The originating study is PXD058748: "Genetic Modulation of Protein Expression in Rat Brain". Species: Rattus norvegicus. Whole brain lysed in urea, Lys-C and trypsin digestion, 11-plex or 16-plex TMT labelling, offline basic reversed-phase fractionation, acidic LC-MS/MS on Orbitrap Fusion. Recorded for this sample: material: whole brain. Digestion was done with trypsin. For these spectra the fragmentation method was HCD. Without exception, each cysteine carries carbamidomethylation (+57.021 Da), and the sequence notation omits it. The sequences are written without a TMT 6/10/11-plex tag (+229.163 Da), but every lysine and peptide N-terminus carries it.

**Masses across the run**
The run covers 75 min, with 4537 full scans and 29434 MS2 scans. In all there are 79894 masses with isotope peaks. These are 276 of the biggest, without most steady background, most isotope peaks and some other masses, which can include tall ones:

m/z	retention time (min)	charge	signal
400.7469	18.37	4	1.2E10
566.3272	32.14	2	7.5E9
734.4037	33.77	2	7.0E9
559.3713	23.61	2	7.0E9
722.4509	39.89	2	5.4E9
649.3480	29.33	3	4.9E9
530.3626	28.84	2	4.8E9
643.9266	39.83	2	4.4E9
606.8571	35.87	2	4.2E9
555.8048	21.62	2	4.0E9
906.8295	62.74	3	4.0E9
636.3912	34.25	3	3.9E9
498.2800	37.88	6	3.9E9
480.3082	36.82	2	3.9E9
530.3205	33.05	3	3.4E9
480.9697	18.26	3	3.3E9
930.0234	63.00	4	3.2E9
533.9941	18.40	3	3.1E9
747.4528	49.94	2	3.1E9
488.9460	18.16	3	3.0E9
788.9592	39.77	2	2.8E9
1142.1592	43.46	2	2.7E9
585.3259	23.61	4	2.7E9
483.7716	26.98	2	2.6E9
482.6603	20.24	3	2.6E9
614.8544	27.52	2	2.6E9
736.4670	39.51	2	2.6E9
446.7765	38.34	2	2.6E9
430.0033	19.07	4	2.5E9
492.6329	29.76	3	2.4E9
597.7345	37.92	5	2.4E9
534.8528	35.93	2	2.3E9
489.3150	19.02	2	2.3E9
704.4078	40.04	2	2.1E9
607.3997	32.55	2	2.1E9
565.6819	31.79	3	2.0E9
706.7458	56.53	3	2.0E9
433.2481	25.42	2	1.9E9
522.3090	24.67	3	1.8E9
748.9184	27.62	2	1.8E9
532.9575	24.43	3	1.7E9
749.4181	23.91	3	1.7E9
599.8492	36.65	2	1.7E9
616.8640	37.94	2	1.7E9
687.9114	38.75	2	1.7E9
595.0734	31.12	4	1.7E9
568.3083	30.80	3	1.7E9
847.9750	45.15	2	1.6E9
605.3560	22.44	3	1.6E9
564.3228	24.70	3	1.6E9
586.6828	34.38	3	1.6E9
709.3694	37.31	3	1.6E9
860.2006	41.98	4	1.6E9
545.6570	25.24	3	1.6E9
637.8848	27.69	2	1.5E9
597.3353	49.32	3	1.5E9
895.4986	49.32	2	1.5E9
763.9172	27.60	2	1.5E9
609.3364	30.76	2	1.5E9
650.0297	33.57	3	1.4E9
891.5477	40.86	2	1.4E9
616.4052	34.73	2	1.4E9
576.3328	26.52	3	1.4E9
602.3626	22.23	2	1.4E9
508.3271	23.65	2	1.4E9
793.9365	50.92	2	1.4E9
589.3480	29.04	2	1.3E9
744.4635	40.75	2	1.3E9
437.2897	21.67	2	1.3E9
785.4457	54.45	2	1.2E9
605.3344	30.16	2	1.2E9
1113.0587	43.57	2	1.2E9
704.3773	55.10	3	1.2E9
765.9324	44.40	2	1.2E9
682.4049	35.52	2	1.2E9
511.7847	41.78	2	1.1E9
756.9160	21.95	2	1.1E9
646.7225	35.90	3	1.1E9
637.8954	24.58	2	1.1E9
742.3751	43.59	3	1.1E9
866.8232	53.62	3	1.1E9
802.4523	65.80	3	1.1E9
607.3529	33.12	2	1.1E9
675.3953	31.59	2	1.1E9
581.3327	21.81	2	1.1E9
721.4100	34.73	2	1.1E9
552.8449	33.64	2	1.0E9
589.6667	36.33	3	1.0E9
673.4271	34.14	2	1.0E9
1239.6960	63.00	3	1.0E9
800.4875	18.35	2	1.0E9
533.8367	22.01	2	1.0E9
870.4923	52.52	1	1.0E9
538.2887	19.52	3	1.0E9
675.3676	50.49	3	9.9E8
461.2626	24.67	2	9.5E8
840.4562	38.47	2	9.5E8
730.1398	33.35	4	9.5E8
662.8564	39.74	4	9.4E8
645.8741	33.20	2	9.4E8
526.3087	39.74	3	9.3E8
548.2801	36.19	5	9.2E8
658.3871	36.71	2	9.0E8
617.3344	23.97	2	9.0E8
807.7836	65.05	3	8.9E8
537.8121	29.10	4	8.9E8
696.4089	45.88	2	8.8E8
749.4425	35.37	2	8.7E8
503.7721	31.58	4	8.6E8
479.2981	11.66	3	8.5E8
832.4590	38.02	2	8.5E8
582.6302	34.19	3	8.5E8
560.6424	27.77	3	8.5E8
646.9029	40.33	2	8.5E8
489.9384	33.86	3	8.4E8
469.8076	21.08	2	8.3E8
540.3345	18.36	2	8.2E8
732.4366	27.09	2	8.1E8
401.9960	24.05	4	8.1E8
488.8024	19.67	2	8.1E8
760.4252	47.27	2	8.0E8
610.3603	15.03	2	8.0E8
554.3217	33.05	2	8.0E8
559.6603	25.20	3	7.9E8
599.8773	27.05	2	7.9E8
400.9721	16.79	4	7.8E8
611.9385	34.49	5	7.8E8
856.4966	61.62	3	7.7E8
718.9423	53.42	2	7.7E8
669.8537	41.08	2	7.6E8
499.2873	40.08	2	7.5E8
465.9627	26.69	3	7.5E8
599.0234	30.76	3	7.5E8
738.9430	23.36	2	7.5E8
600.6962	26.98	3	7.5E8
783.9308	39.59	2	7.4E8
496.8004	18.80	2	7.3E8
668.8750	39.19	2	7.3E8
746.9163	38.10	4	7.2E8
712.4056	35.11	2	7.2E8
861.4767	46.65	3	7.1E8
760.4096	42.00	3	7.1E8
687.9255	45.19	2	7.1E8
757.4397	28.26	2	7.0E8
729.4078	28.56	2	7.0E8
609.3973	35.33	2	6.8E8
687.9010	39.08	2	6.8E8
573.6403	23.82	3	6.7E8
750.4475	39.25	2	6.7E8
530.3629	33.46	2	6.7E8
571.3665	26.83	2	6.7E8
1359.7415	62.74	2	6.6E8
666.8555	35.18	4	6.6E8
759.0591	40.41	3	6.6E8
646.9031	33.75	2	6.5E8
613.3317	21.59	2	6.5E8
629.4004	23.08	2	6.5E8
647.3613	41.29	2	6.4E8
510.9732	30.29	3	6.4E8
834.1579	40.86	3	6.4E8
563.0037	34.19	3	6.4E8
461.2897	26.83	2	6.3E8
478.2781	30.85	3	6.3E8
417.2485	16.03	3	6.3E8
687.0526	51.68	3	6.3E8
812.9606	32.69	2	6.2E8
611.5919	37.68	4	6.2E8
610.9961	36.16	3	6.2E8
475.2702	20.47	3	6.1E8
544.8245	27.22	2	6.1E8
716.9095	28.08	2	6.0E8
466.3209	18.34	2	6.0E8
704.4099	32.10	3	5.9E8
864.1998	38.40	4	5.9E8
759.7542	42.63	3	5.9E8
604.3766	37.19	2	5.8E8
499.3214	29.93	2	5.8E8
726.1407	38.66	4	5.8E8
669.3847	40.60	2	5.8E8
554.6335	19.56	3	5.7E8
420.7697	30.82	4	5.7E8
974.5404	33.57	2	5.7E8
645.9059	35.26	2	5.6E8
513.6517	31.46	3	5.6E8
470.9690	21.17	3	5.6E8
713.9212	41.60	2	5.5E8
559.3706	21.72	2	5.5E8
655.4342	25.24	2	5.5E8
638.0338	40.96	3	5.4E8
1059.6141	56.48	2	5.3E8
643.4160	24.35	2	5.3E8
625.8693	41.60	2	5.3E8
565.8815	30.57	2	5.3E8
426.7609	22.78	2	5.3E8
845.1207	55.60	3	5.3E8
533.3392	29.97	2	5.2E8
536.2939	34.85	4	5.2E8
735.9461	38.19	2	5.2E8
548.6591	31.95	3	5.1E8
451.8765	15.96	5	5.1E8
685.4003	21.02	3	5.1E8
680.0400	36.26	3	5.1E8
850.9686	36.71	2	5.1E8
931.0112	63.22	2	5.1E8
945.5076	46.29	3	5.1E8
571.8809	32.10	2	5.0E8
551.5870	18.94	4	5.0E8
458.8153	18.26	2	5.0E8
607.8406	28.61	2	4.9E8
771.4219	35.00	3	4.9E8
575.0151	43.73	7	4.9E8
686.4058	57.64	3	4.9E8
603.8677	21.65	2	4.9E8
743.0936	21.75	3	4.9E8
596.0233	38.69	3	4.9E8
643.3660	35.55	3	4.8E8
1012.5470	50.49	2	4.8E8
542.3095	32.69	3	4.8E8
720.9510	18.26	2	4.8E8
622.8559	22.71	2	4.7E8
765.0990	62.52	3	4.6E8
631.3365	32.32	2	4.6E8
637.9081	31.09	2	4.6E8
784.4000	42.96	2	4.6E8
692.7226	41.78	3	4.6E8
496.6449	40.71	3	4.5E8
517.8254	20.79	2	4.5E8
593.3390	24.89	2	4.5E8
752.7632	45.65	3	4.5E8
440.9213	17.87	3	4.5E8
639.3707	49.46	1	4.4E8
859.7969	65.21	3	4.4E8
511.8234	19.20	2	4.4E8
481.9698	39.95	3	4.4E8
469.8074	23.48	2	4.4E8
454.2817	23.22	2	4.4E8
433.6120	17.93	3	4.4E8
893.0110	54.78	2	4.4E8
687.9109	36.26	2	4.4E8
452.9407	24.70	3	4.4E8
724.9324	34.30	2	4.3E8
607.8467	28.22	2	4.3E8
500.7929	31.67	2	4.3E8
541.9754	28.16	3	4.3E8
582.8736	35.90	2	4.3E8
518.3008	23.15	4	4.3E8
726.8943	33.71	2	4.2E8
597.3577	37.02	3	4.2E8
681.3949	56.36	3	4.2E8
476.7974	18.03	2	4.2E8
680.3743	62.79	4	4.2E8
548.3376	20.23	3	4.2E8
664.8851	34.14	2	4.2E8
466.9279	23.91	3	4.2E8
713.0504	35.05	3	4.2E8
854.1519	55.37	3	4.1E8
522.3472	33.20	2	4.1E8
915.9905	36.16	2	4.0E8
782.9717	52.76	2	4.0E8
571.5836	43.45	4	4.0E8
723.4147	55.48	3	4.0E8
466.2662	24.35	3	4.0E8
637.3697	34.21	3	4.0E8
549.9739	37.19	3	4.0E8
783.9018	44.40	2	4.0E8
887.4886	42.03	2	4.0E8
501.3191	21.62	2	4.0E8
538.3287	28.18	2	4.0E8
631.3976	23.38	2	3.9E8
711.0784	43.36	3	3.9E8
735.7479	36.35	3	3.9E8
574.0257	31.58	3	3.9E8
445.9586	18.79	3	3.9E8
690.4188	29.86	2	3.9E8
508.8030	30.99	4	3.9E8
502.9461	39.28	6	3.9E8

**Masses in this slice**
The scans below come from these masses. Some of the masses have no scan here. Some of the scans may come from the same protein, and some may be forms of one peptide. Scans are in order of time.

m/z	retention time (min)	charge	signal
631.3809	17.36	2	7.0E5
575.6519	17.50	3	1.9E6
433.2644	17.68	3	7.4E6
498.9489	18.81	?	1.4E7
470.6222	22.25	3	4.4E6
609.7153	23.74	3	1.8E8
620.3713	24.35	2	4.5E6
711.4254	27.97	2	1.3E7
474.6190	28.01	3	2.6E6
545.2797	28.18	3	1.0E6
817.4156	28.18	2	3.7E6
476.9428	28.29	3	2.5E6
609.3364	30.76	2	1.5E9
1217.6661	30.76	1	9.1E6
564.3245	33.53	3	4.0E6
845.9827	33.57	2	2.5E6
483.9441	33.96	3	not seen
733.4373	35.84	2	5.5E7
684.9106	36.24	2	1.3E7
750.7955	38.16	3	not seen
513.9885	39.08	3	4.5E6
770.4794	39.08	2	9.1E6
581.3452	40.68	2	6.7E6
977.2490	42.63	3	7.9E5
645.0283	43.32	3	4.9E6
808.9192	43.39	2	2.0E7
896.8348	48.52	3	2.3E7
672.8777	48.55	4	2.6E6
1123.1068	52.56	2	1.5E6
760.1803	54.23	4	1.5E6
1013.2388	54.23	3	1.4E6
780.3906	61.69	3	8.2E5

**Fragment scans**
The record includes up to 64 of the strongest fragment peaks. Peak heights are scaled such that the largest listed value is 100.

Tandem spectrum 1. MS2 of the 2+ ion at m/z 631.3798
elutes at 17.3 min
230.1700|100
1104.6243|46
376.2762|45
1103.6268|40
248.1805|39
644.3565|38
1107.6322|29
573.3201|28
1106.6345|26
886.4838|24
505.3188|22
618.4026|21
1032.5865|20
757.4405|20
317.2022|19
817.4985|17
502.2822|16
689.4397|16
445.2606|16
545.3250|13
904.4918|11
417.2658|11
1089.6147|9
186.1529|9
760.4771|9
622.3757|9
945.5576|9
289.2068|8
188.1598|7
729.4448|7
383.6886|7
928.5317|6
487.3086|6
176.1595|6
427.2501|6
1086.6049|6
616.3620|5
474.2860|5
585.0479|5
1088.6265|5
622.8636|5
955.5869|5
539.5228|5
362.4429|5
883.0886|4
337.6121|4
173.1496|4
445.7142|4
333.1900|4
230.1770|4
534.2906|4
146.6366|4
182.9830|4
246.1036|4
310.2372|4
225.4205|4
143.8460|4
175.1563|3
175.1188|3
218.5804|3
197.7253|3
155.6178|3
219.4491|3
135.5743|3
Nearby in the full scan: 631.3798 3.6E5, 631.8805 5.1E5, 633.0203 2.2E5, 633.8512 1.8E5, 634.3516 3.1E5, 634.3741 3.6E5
Peak assignments:
230.1700: intact tag
289.2068: a1
317.2022: b1
376.2762: y1
417.2658: a2
427.2501: b2-18
445.2606: b2
474.2860: a3
487.3086: y2-18
502.2822: b3
505.3188: y2
545.3250: a4
573.3201: b4
616.3620: a5
618.4026: y3
622.3757: prec-18(2+)
622.8636: prec-17(2+)
644.3565: b5
689.4397: y4
729.4448: a6
757.4405: b6
760.4771: y5
817.4985: y6
886.4838: b7
928.5317: y7-17
945.5576: y7
Candidates, best first:
1) SQGAALEK (0.99)

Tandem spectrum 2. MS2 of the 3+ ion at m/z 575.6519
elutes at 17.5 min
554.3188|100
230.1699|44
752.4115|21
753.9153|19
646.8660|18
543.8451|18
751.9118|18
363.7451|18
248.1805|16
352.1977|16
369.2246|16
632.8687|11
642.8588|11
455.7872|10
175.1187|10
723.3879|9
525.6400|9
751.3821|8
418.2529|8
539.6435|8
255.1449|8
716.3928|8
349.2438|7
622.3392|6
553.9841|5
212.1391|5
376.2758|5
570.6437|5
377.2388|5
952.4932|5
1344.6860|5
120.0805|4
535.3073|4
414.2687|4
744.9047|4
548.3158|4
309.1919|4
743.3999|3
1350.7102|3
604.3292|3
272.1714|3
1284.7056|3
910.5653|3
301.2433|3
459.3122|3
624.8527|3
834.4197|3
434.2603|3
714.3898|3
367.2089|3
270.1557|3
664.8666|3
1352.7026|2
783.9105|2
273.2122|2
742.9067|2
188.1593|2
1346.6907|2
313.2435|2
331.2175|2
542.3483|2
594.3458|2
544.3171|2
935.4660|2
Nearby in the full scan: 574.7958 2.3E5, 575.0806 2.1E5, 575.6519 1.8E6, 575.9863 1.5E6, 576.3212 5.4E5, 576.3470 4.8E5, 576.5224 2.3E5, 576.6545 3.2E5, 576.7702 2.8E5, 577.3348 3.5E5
Peak assignments:
120.0805: F immonium
175.1187: y1
230.1699: intact tag
255.1449: y2-17
272.1714: y2
349.2438: a1
352.1977: y3-17
363.7451: y4(2+)
369.2246: y3
377.2388: b1
414.2687: y5(2+)
434.2603: b2
535.3073: b3
554.3188: prec-64(3+)
594.3458: a4
604.3292: b4-18
622.3392: b4
723.3879: a5
751.3821: b5
834.4197: b6-64
910.5653: y6-64
935.4660: b7-64
1284.7056: y10-64
Candidates, best first:
1) FGTSEM[Oxidation]TKPPR (0.99)

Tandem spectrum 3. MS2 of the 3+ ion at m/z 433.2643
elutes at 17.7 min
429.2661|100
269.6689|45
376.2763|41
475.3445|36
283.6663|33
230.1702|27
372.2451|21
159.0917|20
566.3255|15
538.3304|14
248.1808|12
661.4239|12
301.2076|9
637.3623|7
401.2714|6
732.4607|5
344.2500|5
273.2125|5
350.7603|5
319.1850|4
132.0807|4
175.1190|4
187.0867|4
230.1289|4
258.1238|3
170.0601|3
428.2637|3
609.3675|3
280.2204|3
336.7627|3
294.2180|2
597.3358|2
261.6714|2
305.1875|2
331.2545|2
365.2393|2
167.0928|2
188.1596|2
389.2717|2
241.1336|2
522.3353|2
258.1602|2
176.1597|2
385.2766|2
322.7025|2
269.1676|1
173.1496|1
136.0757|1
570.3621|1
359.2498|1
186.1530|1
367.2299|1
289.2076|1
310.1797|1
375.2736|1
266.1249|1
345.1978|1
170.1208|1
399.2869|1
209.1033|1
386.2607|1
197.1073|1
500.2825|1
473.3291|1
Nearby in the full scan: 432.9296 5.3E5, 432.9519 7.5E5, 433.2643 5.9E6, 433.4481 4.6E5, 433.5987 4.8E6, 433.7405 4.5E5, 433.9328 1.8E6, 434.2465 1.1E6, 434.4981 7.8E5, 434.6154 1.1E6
Peak assignments:
159.0917: W immonium
209.1033: int(HA)
230.1289: int(AW-28)
230.1702: intact tag
258.1238: int(AW)
266.1249: int(AGH)
273.2125: a1
283.6663: b4(2+)
301.2076: b1
310.1797: b5-18(2+)
319.1850: b5(2+)
322.7025: y3-17(2+)
344.2500: a2
359.2498: y1-17
372.2451: b2
376.2763: y1
401.2714: a3
429.2661: b3
475.3445: y2
538.3304: a4
566.3255: b4
609.3675: a5
637.3623: b5
661.4239: y3
732.4607: y4
Candidates, best first:
1) AAGHAWVK (0.99)

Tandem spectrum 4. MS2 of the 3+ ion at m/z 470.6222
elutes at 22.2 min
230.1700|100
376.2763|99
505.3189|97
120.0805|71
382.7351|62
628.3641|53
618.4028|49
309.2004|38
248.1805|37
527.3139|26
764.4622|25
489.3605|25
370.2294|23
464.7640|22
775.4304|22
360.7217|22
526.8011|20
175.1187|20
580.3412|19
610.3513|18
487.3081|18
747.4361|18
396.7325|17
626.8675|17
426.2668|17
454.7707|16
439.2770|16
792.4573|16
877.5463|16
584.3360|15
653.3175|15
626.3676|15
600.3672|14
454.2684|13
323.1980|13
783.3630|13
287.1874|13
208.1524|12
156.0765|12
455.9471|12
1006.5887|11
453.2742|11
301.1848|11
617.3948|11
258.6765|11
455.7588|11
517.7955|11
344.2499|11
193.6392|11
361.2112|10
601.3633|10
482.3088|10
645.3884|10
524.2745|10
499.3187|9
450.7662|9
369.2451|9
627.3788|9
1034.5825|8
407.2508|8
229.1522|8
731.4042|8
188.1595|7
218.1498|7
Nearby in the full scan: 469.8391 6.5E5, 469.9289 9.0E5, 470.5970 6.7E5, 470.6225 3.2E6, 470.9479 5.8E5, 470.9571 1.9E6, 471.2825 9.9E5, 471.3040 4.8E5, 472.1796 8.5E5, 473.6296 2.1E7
Peak assignments:
120.0805: F immonium
193.6392: b1(2+)
230.1700: intact tag
323.1980: b4(2+)
376.2763: y1
396.7325: b5(2+)
426.2668: b2-17
453.2742: b6(2+)
487.3081: y2-18
505.3189: y2
517.7955: b7(2+)
527.3139: b3-17
617.3948: a4
618.4028: y3
627.3788: b4-18
628.3641: b4-17
645.3884: b4
764.4622: a5
775.4304: b5-17
792.4573: b5
1006.5887: a7
1034.5825: b7
Candidates, best first:
1) RGTTFLEK (0.95)

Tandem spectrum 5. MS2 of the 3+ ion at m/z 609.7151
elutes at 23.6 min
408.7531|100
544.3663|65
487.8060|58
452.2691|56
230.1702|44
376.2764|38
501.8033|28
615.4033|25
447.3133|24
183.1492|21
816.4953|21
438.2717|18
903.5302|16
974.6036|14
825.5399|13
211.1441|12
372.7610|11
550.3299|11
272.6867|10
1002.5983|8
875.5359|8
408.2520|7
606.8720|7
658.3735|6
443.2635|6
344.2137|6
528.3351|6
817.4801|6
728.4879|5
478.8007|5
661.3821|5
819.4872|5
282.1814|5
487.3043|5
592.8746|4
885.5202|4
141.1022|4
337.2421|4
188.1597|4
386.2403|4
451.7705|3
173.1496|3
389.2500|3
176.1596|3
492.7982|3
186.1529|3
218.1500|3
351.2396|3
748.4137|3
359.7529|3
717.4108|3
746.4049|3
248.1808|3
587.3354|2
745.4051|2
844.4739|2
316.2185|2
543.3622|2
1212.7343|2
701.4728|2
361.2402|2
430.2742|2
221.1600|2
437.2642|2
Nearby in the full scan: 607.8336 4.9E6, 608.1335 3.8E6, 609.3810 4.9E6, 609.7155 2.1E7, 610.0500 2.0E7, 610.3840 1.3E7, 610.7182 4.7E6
Peak assignments:
183.1492: int(PL-28)
211.1441: int(PL)
230.1702: intact tag
272.6867: y3(2+)
282.1814: int(PLA)
316.2185: a1
344.2137: b1
351.2396: b2(2+)
376.2764: y1
408.7531: b3(2+)
443.2635: b4-18(2+)
447.3133: y2
452.2691: b4(2+)
492.7982: b5-18(2+)
501.8033: b5(2+)
544.3663: y3
550.3299: b6(2+)
606.8720: b7(2+)
615.4033: y4
701.4728: b2
728.4879: y5
816.4953: b3
825.5399: y6
875.5359: a4
885.5202: b4-18
903.5302: b4
974.6036: a5
1002.5983: b5
1212.7343: b7
Candidates, best first:
1) NKDSVPLAPAK (0.99)

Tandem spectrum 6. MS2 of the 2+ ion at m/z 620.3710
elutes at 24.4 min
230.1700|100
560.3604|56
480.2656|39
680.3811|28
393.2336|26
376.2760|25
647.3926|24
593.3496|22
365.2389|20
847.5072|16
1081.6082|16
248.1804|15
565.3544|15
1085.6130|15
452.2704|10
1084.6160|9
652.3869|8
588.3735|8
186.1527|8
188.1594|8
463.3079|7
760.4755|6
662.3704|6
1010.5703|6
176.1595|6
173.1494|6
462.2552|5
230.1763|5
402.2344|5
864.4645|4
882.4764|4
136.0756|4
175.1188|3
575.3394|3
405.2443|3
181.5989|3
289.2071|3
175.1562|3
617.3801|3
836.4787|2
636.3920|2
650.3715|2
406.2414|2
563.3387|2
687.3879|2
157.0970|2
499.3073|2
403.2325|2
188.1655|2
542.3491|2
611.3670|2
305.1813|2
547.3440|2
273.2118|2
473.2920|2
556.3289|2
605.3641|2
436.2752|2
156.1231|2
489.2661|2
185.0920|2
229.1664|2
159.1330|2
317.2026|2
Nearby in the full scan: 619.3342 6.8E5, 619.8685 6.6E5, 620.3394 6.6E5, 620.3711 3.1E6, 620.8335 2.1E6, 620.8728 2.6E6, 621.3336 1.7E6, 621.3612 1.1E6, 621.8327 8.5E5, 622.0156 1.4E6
Peak assignments:
136.0756: Y immonium
157.0970: int(SP-28)
185.0920: int(SP)
230.1700: intact tag
365.2389: a1
376.2760: y1
393.2336: b1
452.2704: a2
462.2552: b2-18
463.3079: y2
480.2656: b2
542.3491: y3-18
560.3604: y3
565.3544: a3
575.3394: b3-18
593.3496: b3
611.3670: prec-18(2+)
647.3926: y4
652.3869: a4
662.3704: b4-18
680.3811: b4
760.4755: y5
847.5072: y6
864.4645: b6
Candidates, best first:
1) YSLSPSK (0.90)

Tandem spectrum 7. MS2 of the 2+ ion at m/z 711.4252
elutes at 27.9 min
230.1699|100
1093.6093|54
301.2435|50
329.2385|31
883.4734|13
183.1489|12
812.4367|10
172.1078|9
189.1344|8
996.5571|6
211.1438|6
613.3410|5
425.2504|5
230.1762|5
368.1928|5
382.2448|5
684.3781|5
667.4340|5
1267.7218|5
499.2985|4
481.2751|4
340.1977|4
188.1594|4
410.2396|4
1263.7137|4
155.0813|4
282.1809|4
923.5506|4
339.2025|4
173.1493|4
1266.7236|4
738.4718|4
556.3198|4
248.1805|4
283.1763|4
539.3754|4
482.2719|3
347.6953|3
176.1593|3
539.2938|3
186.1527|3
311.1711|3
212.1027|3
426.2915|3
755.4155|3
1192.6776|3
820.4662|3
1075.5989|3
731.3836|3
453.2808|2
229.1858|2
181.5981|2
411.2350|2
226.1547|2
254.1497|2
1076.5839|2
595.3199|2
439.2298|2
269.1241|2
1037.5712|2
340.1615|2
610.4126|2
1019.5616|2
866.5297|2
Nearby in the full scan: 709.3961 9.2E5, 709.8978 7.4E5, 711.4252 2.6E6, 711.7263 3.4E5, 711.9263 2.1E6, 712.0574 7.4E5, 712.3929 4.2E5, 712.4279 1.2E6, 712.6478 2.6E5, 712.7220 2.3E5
Peak assignments:
155.0813: int(GP)
183.1489: int(PL-28)
211.1438: int(PL)
212.1027: int(GGP)
230.1699: intact tag
269.1241: int(GGPG)
282.1809: int(PLA)
301.2435: a1
329.2385: b1
339.2025: int(PLAG)
410.2396: int(PLAGA)
426.2915: b2
481.2751: int(PLAGAA)
482.2719: y5-17
499.2985: y5
539.2938: y6-17
539.3754: b3
556.3198: y6
610.4126: b4
613.3410: y7
667.4340: b5
684.3781: y8
738.4718: b6
755.4155: y9
812.4367: y10
866.5297: b8
883.4734: y11
923.5506: b9
996.5571: y12
1076.5839: y13-17
1093.6093: y13
Candidates, best first:
1) VPLAGAAGGPGIGR (0.99)

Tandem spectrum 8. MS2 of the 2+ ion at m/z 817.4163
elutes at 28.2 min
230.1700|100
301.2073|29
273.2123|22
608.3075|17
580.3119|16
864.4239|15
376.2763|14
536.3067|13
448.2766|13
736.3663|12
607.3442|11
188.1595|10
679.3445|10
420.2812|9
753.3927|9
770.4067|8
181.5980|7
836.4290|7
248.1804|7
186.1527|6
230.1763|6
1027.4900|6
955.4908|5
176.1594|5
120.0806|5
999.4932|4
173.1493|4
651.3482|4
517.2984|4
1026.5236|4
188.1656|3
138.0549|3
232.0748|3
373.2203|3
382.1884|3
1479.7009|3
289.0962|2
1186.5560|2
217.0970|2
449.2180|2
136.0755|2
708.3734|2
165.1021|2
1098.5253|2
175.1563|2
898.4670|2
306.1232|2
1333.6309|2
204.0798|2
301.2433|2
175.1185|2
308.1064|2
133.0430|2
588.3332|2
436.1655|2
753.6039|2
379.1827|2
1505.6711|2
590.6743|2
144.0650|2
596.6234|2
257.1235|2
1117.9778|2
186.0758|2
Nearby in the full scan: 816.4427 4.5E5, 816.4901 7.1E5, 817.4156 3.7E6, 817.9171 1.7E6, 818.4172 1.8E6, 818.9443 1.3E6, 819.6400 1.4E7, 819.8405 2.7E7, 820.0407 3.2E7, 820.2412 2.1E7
Peak assignments:
120.0806: F immonium
133.0430: C(cam) immonium
136.0755: Y immonium
204.0798: int(CA-28)
230.1700: intact tag
232.0748: int(CA)
257.1235: int(AGQ)
273.2123: a1
289.0962: int(CAG)
301.2073: b1
308.1064: int(FC)
376.2763: y1
420.2812: a2
436.1655: int(FCAG)
448.2766: b2
536.3067: y2
580.3119: a3
607.3442: y3
608.3075: b3
651.3482: a4
679.3445: b4
708.3734: a5
736.3663: b5
770.4067: y4
836.4290: a6
864.4239: b6
898.4670: y5
955.4908: y6
999.4932: a7
1026.5236: y7
1027.4900: b7
1098.5253: b8
1186.5560: y8
1333.6309: y9
Candidates, best first:
1) AFCAGQYACK (0.99)

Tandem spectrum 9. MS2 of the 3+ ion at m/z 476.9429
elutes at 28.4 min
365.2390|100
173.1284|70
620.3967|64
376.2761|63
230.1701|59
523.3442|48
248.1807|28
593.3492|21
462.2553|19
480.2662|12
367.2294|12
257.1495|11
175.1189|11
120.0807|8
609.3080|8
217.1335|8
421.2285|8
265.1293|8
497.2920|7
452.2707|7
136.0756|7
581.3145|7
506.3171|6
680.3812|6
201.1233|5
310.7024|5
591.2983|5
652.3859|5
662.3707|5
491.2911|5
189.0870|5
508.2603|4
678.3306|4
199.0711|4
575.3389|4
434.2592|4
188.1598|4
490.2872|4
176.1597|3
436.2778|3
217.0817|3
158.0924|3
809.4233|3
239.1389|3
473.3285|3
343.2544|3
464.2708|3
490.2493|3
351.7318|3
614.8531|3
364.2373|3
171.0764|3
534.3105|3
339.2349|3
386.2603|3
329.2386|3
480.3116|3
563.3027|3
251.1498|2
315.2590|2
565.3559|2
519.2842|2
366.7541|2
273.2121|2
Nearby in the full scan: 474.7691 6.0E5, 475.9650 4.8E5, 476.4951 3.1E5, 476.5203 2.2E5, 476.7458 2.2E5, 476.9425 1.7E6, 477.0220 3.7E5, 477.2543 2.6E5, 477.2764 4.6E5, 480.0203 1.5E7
Peak assignments:
120.0807: F immonium
136.0756: Y immonium
230.1701: intact tag
310.7024: y3(2+)
376.2761: y1
506.3171: y2-17
523.3442: y2
565.3559: a3
575.3389: b3-18
593.3492: b3
620.3967: y3
652.3859: a4
662.3707: b4-18
680.3812: b4
809.4233: b5
Candidates, best first:
1) SLYSEPFK (0.60)
2) SYLSEPFK (0.35)
The order of two neighbouring residues is in doubt.

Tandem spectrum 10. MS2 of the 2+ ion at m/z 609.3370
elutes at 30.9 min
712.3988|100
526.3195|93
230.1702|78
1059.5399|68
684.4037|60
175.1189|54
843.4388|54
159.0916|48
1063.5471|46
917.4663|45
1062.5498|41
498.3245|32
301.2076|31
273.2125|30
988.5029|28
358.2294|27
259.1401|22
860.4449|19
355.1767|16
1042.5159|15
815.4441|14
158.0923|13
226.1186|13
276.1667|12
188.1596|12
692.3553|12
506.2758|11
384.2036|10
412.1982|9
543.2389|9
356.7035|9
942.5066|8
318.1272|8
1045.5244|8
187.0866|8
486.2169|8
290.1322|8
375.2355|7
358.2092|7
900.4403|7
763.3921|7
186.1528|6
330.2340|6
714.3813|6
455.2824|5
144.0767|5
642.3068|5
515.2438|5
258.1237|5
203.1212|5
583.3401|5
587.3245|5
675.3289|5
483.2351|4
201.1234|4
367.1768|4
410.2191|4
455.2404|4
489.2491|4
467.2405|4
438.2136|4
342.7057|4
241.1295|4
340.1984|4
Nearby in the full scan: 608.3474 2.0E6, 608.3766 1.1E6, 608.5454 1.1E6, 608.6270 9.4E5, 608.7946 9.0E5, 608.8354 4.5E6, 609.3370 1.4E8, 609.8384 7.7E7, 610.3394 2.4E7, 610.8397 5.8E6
Peak assignments:
158.0923: y1-17
159.0916: W immonium
175.1189: y1
201.1234: int(VT)
226.1186: int(GPA)
230.1702: intact tag
258.1237: int(AW)
259.1401: y2-17
273.2125: a1
276.1667: y2
290.1322: int(WM-28)
301.2076: b1
318.1272: int(WM)
330.2340: a2
355.1767: int(PAW)
358.2092: y3-17
358.2294: b2
375.2355: y3
412.1982: int(GPAW)
455.2824: b3
486.2169: int(PAWM)
489.2491: y4-17
498.3245: a4
506.2758: y4
526.3195: b4
675.3289: y5-17
684.4037: a5
692.3553: y5
712.3988: b5
763.3921: y6
815.4441: a6
843.4388: b6
860.4449: y7
900.4403: y8-17
917.4663: y8
942.5066: b7
Candidates, best first:
1) AGPAWMVTR (0.99)

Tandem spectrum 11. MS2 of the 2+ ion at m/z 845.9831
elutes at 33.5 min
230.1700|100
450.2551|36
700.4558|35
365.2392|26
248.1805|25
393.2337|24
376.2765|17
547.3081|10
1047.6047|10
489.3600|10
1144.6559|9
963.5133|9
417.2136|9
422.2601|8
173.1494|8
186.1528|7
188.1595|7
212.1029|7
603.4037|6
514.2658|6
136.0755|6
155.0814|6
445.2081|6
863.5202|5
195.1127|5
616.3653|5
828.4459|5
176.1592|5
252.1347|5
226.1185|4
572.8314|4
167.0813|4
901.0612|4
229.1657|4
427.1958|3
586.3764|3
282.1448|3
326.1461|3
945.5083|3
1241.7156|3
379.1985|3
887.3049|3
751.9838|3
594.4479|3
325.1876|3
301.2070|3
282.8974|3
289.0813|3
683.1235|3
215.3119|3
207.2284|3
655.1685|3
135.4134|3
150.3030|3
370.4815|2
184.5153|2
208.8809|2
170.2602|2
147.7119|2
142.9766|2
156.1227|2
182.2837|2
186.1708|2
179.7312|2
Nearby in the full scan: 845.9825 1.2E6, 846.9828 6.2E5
Peak assignments:
136.0755: Y immonium
155.0814: int(GP)
195.1127: int(PP)
212.1029: int(PN)
230.1700: intact tag
252.1347: int(GPP)
282.1448: int(PPS)
325.1876: int(PNL)
365.2392: a1
376.2765: y1
379.1985: int(PPPS)
393.2337: b1
422.2601: a2
445.2081: int(PPSY)
450.2551: b2
489.3600: y2
547.3081: b3
572.8314: y8(2+)
586.3764: y3-17
603.4037: y3
700.4558: y4
828.4459: b6
863.5202: y5
1047.6047: y7
1144.6559: y8
1241.7156: y9
Candidates, best first:
1) YGPPPSYPNLK (0.99)

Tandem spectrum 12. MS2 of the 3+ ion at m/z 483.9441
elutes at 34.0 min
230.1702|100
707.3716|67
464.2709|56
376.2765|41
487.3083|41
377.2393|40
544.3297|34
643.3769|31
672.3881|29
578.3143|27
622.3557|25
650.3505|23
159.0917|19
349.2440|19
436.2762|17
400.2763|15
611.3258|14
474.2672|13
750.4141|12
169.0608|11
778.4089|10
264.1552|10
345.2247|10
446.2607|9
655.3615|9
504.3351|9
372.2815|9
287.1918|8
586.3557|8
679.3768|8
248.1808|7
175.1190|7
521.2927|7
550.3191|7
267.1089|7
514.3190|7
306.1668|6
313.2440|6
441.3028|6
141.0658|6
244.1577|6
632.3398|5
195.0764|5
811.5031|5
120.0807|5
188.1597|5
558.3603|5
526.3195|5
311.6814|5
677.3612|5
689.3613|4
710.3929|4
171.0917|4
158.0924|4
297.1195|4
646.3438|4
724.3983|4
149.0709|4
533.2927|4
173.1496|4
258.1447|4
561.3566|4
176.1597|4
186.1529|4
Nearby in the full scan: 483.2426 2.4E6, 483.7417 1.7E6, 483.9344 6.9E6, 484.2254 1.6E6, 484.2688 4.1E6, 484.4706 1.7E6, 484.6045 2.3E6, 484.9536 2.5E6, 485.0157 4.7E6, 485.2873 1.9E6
Peak assignments:
158.0924: y1-17
159.0917: W immonium
175.1190: y1
230.1702: intact tag
287.1918: b1
306.1668: y5(2+)
345.2247: y3
372.2815: a2
400.2763: b2
474.2672: y4
558.3603: a3
586.3557: b3
611.3258: y5
643.3769: b4
710.3929: y6
Candidates, best first:
1) GLWGPVHELGR (0.99)

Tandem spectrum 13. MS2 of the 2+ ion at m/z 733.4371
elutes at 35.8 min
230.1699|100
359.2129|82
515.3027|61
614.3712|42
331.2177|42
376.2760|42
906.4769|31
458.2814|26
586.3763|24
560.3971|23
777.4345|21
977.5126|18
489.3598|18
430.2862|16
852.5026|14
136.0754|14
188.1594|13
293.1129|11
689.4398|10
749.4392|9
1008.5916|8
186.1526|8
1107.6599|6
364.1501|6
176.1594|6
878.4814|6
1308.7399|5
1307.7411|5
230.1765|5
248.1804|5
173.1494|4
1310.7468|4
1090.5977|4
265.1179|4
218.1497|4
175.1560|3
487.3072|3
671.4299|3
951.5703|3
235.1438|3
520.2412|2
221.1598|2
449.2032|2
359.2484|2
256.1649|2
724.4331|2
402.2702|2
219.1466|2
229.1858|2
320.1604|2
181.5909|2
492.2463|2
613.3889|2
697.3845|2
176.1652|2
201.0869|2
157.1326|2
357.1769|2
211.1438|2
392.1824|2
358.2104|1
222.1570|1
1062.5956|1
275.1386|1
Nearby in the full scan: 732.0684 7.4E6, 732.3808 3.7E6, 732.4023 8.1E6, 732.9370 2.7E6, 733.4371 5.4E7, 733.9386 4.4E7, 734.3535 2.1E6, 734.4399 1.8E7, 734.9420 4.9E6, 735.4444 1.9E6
Peak assignments:
136.0754: Y immonium
201.0869: int(EA)
230.1699: intact tag
256.1649: int(VGV)
265.1179: int(YE-28)
293.1129: int(YE)
320.1604: int(GVY)
331.2177: a1
359.2129: b1
359.2484: y1-17
364.1501: int(YEA)
376.2760: y1
392.1824: int(VYE)
430.2862: a2
449.2032: int(GVYE)
458.2814: b2
487.3072: a3
489.3598: y2
515.3027: b3
560.3971: y3
586.3763: a4
614.3712: b4
671.4299: y4-18
689.4398: y4
724.4331: prec-18(2+)
749.4392: a5
777.4345: b5
852.5026: y5
878.4814: a6
906.4769: b6
951.5703: y6
977.5126: b7
1008.5916: y7
1090.5977: b8
1107.6599: y8
Candidates, best first:
1) EVGVYEALK (0.99)

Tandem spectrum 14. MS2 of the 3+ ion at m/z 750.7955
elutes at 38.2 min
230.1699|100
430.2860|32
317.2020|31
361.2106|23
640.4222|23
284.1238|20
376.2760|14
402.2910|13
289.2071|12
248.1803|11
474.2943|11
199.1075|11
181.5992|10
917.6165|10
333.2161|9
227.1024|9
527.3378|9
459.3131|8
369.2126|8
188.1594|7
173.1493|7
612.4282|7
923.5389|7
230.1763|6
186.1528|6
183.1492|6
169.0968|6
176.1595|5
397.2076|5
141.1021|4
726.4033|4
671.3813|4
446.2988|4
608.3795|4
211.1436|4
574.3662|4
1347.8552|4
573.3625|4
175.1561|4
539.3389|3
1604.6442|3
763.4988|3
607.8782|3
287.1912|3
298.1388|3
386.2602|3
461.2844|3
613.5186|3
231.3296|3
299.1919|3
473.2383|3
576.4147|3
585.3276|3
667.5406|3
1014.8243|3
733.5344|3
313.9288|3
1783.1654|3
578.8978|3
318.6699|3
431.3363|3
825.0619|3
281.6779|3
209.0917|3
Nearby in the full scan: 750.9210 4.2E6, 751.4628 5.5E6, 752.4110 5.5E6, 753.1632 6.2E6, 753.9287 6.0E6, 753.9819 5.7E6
Peak assignments:
230.1699: intact tag
284.1238: int(PEG)
289.2071: a1
298.1388: int(PAE)
317.2020: b1
376.2760: y1
397.2076: int(LPEG)
402.2910: a2
430.2860: b2
459.3131: y4(2+)
527.3378: b3
607.8782: y7(2+)
608.3795: y7(2+) 13C
612.4282: a4
640.4222: b4
733.5344: y2
917.6165: y4
923.5389: b7
Candidates, best first:
1) SLPLPEGLPAEPSKK (0.99)

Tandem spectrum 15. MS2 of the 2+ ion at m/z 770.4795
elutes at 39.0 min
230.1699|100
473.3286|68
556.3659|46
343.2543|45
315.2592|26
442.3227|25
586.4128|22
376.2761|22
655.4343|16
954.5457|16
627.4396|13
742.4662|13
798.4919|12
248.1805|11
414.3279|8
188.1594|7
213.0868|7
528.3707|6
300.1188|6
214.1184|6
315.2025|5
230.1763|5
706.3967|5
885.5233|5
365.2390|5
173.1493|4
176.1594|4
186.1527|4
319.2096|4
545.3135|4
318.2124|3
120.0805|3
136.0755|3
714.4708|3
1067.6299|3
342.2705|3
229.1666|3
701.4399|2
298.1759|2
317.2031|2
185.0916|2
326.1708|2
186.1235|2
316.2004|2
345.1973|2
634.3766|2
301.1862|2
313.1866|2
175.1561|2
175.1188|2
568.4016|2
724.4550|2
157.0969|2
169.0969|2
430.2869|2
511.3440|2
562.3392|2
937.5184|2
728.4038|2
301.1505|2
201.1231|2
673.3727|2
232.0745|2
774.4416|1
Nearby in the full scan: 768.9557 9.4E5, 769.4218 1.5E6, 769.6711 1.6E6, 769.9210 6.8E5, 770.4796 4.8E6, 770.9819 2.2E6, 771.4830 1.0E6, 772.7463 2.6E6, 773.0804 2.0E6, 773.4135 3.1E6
Peak assignments:
157.0969: int(SP-28)
185.0916: int(SP)
186.1235: int(VN-28)
213.0868: int(PD)
214.1184: int(VN)
230.1699: intact tag
300.1188: int(SPD)
301.1505: int(NVS)
313.1866: int(VNV)
315.2592: a1
326.1708: int(PDL)
343.2543: b1
376.2761: y1
414.3279: a2
442.3227: b2
473.3286: y2
528.3707: a3
556.3659: b3
568.4016: y3-18
586.4128: y3
627.4396: a4
655.4343: b4
701.4399: y4
714.4708: a5
724.4550: b5-18
742.4662: b5
798.4919: y5
885.5233: y6
937.5184: b7-17
954.5457: b7
1067.6299: b8
Candidates, best first:
1) LVNVSPDLPK (0.99)

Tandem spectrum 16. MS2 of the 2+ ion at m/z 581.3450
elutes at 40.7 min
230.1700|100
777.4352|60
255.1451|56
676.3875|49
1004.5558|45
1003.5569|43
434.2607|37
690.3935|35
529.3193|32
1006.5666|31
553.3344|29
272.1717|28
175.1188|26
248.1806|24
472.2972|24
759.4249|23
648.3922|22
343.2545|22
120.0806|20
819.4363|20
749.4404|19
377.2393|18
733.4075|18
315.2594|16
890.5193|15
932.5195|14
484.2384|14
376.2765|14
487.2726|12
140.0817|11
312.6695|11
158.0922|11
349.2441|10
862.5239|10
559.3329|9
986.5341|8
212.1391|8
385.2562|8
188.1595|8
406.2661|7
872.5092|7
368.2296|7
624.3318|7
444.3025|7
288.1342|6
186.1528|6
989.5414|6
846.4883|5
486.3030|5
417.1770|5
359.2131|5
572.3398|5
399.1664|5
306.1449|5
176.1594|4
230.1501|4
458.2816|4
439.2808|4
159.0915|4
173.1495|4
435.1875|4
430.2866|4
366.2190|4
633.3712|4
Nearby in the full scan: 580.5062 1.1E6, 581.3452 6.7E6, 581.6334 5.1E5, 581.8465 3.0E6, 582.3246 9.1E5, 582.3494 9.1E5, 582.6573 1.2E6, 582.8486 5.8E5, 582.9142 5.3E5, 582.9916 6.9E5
Peak assignments:
120.0806: F immonium
158.0922: y1-17
175.1188: y1
230.1700: intact tag
255.1451: y2-17
272.1717: y2
288.1342: int(GFT-18)
306.1449: int(GFT)
315.2594: a1
343.2545: b1
368.2296: y3-17
385.2562: y3
435.1875: int(EGFT)
444.3025: a2
472.2972: b2
486.3030: y4
529.3193: b3
572.3398: prec-18(2+)
633.3712: y5
648.3922: a4
676.3875: b4
690.3935: y6
749.4404: a5
759.4249: b5-18
777.4352: b5
819.4363: y7
862.5239: a6
872.5092: b6-18
890.5193: b6
Candidates, best first:
1) LEGFTLPR (0.99)

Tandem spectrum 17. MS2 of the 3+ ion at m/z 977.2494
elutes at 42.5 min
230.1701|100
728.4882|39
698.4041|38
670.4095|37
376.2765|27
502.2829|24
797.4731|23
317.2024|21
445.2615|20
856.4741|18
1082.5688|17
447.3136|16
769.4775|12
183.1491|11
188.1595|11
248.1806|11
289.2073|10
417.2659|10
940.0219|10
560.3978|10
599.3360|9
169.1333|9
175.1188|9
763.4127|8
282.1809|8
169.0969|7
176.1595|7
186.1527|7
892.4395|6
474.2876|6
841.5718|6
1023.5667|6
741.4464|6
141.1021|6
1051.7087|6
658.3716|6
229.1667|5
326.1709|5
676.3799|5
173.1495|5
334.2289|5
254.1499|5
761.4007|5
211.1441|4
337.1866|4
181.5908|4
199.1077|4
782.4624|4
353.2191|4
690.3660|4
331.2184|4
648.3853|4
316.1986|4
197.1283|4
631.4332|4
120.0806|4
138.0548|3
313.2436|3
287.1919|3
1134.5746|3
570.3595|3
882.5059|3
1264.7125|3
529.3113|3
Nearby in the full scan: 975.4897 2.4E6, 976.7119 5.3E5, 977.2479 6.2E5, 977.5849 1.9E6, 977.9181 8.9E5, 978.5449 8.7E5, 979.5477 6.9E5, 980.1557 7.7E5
Peak assignments:
141.1021: int(PA-28)
169.0969: int(PA)
169.1333: int(PV-28)
183.1491: int(PI-28)
197.1283: int(PV)
199.1077: int(PT)
211.1441: int(PI)
230.1701: intact tag
254.1499: int(GPV)
282.1809: int(IPA)
289.2073: a1
317.2024: b1
326.1709: int(VPE)
353.2191: int(GPVV)
376.2765: y1
417.2659: a2
445.2615: b2
447.3136: y2
474.2876: a3
502.2829: b3
560.3978: y3
599.3360: b4
631.4332: y4
658.3716: int(KGQD)
670.4095: a5
698.4041: b5
728.4882: y5
741.4464: int(PTKGQ)
769.4775: a6
782.4624: int(PEPTK)
797.4731: b6
841.5718: y6
856.4741: int(PTKGQD)
882.5059: b13(2+)
940.0219: b14(2+)
1023.5667: b8
1051.7087: y8
Candidates, best first:
1) SQGPVVPEPTKGQDPIIPALAK (0.99)

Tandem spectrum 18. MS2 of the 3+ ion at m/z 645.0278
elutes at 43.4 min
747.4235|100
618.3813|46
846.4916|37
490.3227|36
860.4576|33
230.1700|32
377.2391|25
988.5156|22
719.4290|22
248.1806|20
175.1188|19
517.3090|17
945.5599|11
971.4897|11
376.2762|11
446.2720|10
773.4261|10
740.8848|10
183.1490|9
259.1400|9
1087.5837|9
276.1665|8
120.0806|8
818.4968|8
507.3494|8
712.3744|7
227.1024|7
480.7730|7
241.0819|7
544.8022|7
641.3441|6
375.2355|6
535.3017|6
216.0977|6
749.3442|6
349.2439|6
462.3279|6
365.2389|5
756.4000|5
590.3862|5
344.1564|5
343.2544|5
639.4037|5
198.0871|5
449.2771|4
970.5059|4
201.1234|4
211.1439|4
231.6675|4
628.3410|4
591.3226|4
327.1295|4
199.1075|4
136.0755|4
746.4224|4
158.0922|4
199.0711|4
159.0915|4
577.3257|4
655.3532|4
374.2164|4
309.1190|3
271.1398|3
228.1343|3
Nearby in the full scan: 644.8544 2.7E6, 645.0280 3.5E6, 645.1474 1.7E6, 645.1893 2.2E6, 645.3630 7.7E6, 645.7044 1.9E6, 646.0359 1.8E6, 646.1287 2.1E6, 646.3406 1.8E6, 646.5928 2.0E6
Peak assignments:
120.0806: F immonium
158.0922: y1-17
175.1188: y1
198.0871: int(QS-18)
201.1234: int(VT)
216.0977: int(QS)
228.1343: int(VQ)
230.1700: intact tag
259.1400: y2-17
271.1398: int(QAA)
276.1665: y2
344.1564: int(QSQ)
349.2439: a1
375.2355: y3
377.2391: b1
446.2720: y4
462.3279: a2
490.3227: b2
517.3090: y5
590.3862: a3
618.3813: b3
628.3410: y6-17
719.4290: a4
747.4235: b4
756.4000: y7-17
773.4261: y7
818.4968: a5
846.4916: b5
860.4576: y8
945.5599: b6
970.5059: y9-18
971.4897: y9-17
988.5156: y9
1087.5837: y10
Candidates, best first:
1) FIQEVVQSQQAAVTR (0.99)

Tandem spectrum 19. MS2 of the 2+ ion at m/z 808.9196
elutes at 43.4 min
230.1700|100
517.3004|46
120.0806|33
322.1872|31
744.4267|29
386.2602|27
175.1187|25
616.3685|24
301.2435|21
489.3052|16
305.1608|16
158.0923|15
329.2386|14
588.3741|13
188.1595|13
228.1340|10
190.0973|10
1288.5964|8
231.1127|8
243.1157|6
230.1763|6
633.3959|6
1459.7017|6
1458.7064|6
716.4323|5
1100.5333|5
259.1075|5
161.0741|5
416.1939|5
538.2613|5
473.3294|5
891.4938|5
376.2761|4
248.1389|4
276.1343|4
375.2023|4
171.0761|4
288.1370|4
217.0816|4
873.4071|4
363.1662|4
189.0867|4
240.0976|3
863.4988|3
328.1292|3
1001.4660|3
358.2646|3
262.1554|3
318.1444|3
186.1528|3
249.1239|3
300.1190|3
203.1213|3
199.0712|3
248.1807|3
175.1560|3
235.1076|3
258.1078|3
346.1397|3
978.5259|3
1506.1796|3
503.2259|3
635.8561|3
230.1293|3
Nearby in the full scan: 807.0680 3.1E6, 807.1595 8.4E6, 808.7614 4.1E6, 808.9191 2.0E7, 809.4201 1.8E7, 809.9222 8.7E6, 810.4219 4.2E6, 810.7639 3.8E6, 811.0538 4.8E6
Peak assignments:
120.0806: F immonium
158.0923: y1-17
171.0761: int(ST-18)
175.1187: y1
189.0867: int(ST)
199.0712: int(SE-18)
217.0816: int(SE)
228.1340: int(VQ)
230.1700: intact tag
235.1076: int(FS)
248.1389: int(QF-28)
276.1343: int(QF)
288.1370: int(GMV)
301.2435: a1
305.1608: y2-17
322.1872: y2
329.2386: b1
358.2646: a2
363.1662: int(QFS)
375.2023: int(VQF)
386.2602: b2
416.1939: int(GMVQ)
489.3052: a3
517.3004: b3
538.2613: y4
588.3741: a4
616.3685: b4
716.4323: a5
744.4267: b5
863.4988: a6
873.4071: y7
891.4938: b6
978.5259: b7
1001.4660: y8
1100.5333: y9
1288.5964: y11
Candidates, best first:
1) VGMVQFSTSEFR (0.99)

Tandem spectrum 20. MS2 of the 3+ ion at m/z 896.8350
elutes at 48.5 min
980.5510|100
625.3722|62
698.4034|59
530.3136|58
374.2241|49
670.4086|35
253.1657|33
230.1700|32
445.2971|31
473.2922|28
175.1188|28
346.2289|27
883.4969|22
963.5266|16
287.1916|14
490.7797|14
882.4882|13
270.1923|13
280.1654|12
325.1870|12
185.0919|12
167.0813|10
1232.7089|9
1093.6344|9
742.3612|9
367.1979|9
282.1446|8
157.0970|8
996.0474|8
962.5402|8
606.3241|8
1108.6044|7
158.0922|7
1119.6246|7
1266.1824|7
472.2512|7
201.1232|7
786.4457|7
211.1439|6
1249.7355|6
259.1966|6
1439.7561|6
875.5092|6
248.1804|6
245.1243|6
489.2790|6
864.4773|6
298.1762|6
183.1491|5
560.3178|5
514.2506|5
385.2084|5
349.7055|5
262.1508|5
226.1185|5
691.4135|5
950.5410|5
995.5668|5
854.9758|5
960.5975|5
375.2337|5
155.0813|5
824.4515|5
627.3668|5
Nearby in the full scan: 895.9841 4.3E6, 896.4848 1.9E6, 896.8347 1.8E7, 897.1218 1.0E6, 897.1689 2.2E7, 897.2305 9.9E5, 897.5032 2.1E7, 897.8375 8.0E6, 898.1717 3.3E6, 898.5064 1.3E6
Peak assignments:
155.0813: int(GP)
157.0970: int(VG)
158.0922: y1-17
167.0813: int(PS-18)
175.1188: y1
183.1491: int(PI-28)
185.0919: int(PS)
201.1232: int(SL)
211.1439: int(PI)
226.1185: int(GPA)
230.1700: intact tag
245.1243: y2-17
259.1966: a1
262.1508: y2
270.1923: int(LR)
280.1654: int(PSL-18)
282.1446: int(PPS)
287.1916: b1
298.1762: int(PSL)
325.1870: int(PIN)
346.2289: a2
374.2241: b2
375.2337: y3
385.2084: int(PSLS)
445.2971: a3
472.2512: y4-17
473.2922: b3
489.2790: y4
490.7797: y9(2+)
514.2506: int(PSLSE)
530.3136: b4
560.3178: y10-17(2+)
606.3241: int(PPSPIN)
625.3722: y11(2+)
627.3668: b5
670.4086: a6
698.4034: b6
786.4457: y7
854.9758: b15(2+)
864.4773: b8-18
882.4882: b8
883.4969: y8
962.5402: y9-18
963.5266: y9-17
980.5510: y9
995.5668: b9
996.0474: y18(2+)
1108.6044: y21(2+)
1119.6246: y10-17
1232.7089: y11-17
1249.7355: y11
1439.7561: b13
Candidates, best first:
1) GSVGPAPSLSELDLRPPSPINLSR (0.99)

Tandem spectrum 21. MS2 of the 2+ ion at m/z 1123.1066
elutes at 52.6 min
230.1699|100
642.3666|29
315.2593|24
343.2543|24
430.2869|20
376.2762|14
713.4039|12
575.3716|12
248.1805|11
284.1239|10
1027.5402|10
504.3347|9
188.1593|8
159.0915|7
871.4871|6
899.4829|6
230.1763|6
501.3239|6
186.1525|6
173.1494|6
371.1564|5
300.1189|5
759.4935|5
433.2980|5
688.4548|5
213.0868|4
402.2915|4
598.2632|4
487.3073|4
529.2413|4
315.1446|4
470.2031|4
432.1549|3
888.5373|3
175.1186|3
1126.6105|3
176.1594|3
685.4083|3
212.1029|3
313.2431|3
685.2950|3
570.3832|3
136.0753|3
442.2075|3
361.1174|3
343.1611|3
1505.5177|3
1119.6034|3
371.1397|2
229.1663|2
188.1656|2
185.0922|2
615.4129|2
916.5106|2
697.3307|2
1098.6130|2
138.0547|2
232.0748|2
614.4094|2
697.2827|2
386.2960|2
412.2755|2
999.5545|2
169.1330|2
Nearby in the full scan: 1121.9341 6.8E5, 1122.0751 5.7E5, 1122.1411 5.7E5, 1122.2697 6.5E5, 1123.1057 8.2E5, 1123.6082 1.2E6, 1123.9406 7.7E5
Peak assignments:
159.0915: W immonium
185.0922: int(SP)
213.0868: int(PD)
230.1699: intact tag
232.0748: int(CA)
284.1239: int(PDA)
300.1189: int(SPD)
315.1446: int(WQ)
315.2593: a1
343.2543: b1
361.1174: int(CAE)
371.1564: int(SPDA)
376.2762: y1
402.2915: a2
412.2755: b2-18
430.2869: b2
432.1549: int(CAEA)
470.2031: int(PDAW)
487.3073: y2-17
504.3347: y2
575.3716: y3
598.2632: int(PDAWQ)
642.3666: b4
685.4083: a5
688.4548: y4
697.3307: int(PDAWQV)
713.4039: b5
759.4935: y5
871.4871: a6
888.5373: y6
899.4829: b6
1027.5402: b7
1098.6130: a8
1119.6034: y8
1126.6105: b8
Candidates, best first:
1) ISPDAWQVCAEALAQK (0.99)

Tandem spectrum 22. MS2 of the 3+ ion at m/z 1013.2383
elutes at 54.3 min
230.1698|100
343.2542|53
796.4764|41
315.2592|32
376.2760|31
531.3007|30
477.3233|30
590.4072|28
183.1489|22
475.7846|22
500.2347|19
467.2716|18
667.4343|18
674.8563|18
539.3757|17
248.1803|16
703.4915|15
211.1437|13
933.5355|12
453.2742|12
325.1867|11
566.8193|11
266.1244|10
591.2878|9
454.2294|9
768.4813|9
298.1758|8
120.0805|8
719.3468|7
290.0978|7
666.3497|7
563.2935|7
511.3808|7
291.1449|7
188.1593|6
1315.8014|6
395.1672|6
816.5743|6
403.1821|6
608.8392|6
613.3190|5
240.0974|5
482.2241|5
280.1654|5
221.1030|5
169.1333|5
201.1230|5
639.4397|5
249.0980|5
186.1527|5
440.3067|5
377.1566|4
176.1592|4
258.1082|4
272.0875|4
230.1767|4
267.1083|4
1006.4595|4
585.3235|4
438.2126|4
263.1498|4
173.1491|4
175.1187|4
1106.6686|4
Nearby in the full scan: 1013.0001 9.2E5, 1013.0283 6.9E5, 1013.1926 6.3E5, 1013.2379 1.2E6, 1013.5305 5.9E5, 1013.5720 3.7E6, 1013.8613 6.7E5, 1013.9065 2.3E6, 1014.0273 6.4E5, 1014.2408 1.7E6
Peak assignments:
120.0805: F immonium
183.1489: int(LP-28)
201.1230: int(LS)
211.1437: int(LP)
230.1698: intact tag
240.0974: int(QE-18)
249.0980: int(EH-18)
258.1082: int(QE)
266.1244: int(HQ)
267.1083: int(EH)
272.0875: int(SSD-18)
280.1654: int(PLS-18)
290.0978: int(SSD)
298.1758: int(PLS)
315.2592: a1
325.1867: int(PVQ)
343.2542: b1
376.2760: y1
377.1566: int(QEH-18)
395.1672: int(QEH)
403.1821: int(LSSD)
438.2126: int(HQAT)
440.3067: b2
454.2294: int(PVQE)
467.2716: b6(2+)
477.3233: y2
500.2347: int(PLSSD)
511.3808: a3
531.3007: b7(2+)
539.3757: b3
566.8193: b8(2+)
590.4072: y3
591.2878: int(PVQEH)
613.3190: int(PLSSDI)
639.4397: a4
666.3497: b10-17(2+)
667.4343: b4
674.8563: b10(2+)
703.4915: y4
719.3468: int(PVQEHQ)
768.4813: a5
796.4764: b5
816.5743: y5
933.5355: b6
1315.8014: y10
Candidates, best first:
1) IPVQEHQATDFNLPLSSDIILTK (0.99)

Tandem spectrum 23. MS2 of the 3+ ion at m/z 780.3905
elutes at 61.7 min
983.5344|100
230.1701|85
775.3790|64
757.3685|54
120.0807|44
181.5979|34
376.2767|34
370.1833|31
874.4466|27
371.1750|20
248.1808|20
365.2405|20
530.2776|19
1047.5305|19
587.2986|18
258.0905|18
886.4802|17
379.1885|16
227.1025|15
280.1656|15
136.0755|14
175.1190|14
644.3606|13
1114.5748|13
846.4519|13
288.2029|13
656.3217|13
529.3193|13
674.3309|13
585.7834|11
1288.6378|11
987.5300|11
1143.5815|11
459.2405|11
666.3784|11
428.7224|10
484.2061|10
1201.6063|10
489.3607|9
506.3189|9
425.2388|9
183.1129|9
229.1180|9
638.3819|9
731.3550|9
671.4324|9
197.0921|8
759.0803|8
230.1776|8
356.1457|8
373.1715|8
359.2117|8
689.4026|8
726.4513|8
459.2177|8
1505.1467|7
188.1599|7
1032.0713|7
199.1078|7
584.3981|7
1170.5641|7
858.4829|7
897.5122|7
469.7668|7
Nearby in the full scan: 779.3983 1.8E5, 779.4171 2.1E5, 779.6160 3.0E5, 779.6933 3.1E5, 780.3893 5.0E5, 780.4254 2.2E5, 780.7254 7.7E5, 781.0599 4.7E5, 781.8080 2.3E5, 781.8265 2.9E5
Peak assignments:
175.1190: y1
230.1701: intact tag
288.2029: y2
371.1750: int(PCL)
459.2405: b3
530.2776: b4
587.2986: b5
656.3217: b6-18
674.3309: b6
726.4513: y6-64
757.3685: b7-18
775.3790: b7
846.4519: a8
874.4466: b8
886.4802: y7-64
983.5344: y8-64
987.5300: b9
1047.5305: y8
1114.5748: y9-64
1143.5815: b11-18
1201.6063: y10-64
1288.6378: y11-64
Candidates, best first:
1) DGGAGSTVLSSMPCLLM[Oxidation]ELR (0.98)

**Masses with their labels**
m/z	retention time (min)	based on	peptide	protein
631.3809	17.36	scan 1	SQGAALEK	Mdh1
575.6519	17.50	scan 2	FGTSEM[Oxidation]TKPPR	Ranbp2
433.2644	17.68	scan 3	AAGHAWVK	Sphkap
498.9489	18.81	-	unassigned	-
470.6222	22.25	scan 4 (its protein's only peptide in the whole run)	RGTTFLEK	Tor1aip1 (rests on one peptide)
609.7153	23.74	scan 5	NKDSVPLAPAK	Map6
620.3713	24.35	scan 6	YSLSPSK	Ranbp2
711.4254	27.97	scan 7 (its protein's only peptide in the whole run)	VPLAGAAGGPGIGR	Snrpb (rests on one peptide)
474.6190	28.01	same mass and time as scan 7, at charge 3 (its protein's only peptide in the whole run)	VPLAGAAGGPGIGR	Snrpb (rests on one peptide)
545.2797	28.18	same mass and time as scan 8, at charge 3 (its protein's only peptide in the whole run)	AFCAGQYACK	Itfg2 (rests on one peptide)
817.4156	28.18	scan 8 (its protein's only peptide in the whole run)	AFCAGQYACK	Itfg2 (rests on one peptide)
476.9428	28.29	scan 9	SLYSEPFK (uncertain)	Map6, if the peptide is right
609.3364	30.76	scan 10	AGPAWMVTR	Map6
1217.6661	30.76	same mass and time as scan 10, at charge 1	AGPAWMVTR	Map6
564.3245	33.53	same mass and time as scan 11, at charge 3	YGPPPSYPNLK	Sf3b2
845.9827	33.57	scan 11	YGPPPSYPNLK	Sf3b2
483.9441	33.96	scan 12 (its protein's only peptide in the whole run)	GLWGPVHELGR	Tcaf1 (rests on one peptide)
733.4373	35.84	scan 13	EVGVYEALK	Mdh1
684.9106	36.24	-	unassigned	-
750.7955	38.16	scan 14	SLPLPEGLPAEPSKK	Prrt3
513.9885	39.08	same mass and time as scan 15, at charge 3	LVNVSPDLPK	Sphkap
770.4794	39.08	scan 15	LVNVSPDLPK	Sphkap
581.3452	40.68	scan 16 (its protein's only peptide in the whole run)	LEGFTLPR	Xdh (rests on one peptide)
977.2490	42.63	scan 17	SQGPVVPEPTKGQDPIIPALAK	Map6
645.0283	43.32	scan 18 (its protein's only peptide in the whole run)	FIQEVVQSQQAAVTR	Arhgef1 (rests on one peptide)
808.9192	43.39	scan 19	VGMVQFSTSEFR	Gria2
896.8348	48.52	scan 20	GSVGPAPSLSELDLRPPSPINLSR	Prrt3
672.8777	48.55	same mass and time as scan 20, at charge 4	GSVGPAPSLSELDLRPPSPINLSR	Prrt3
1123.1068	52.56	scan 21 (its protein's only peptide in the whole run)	ISPDAWQVCAEALAQK	Xpot (rests on one peptide)
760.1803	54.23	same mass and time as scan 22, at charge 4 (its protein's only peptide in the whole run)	IPVQEHQATDFNLPLSSDIILTK	Lyst (rests on one peptide)
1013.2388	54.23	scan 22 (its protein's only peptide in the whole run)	IPVQEHQATDFNLPLSSDIILTK	Lyst (rests on one peptide)
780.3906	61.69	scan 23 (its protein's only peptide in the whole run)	DGGAGSTVLSSMPCLLM[Oxidation]ELR	Ark2n (rests on one peptide)

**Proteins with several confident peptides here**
- Scans 1 and 13: 2 peptides of Malate dehydrogenase, cytoplasmic (Mdh1, O88989). These scans cover residues 111-118 and 206-214 of its 334 residues.
- Scans 2 and 6: 2 peptides of E3 SUMO-protein ligase RanBP2 (Ranbp2, A0A8I5YC36). These scans cover residues 785-791 and 1576-1586 of its 3114 residues.
- Scans 3 and 15: 2 peptides of A-kinase anchor protein SPHKAP (Sphkap, P0C6C0). These scans cover residues 102-111 and 735-742 of its 1683 residues.
- Scans 5, 10 and 17: 3 peptides of Microtubule-associated protein 6 (Map6, Q63560). These scans cover residues 239-247, 723-733 and 842-863 of its 952 residues. Scan 9 may belong here too.
- Scans 14 and 20: 2 peptides of Proline-rich transmembrane protein 3 (Prrt3, D3ZWQ0). These scans cover residues 272-286 and 787-810 of its 978 residues.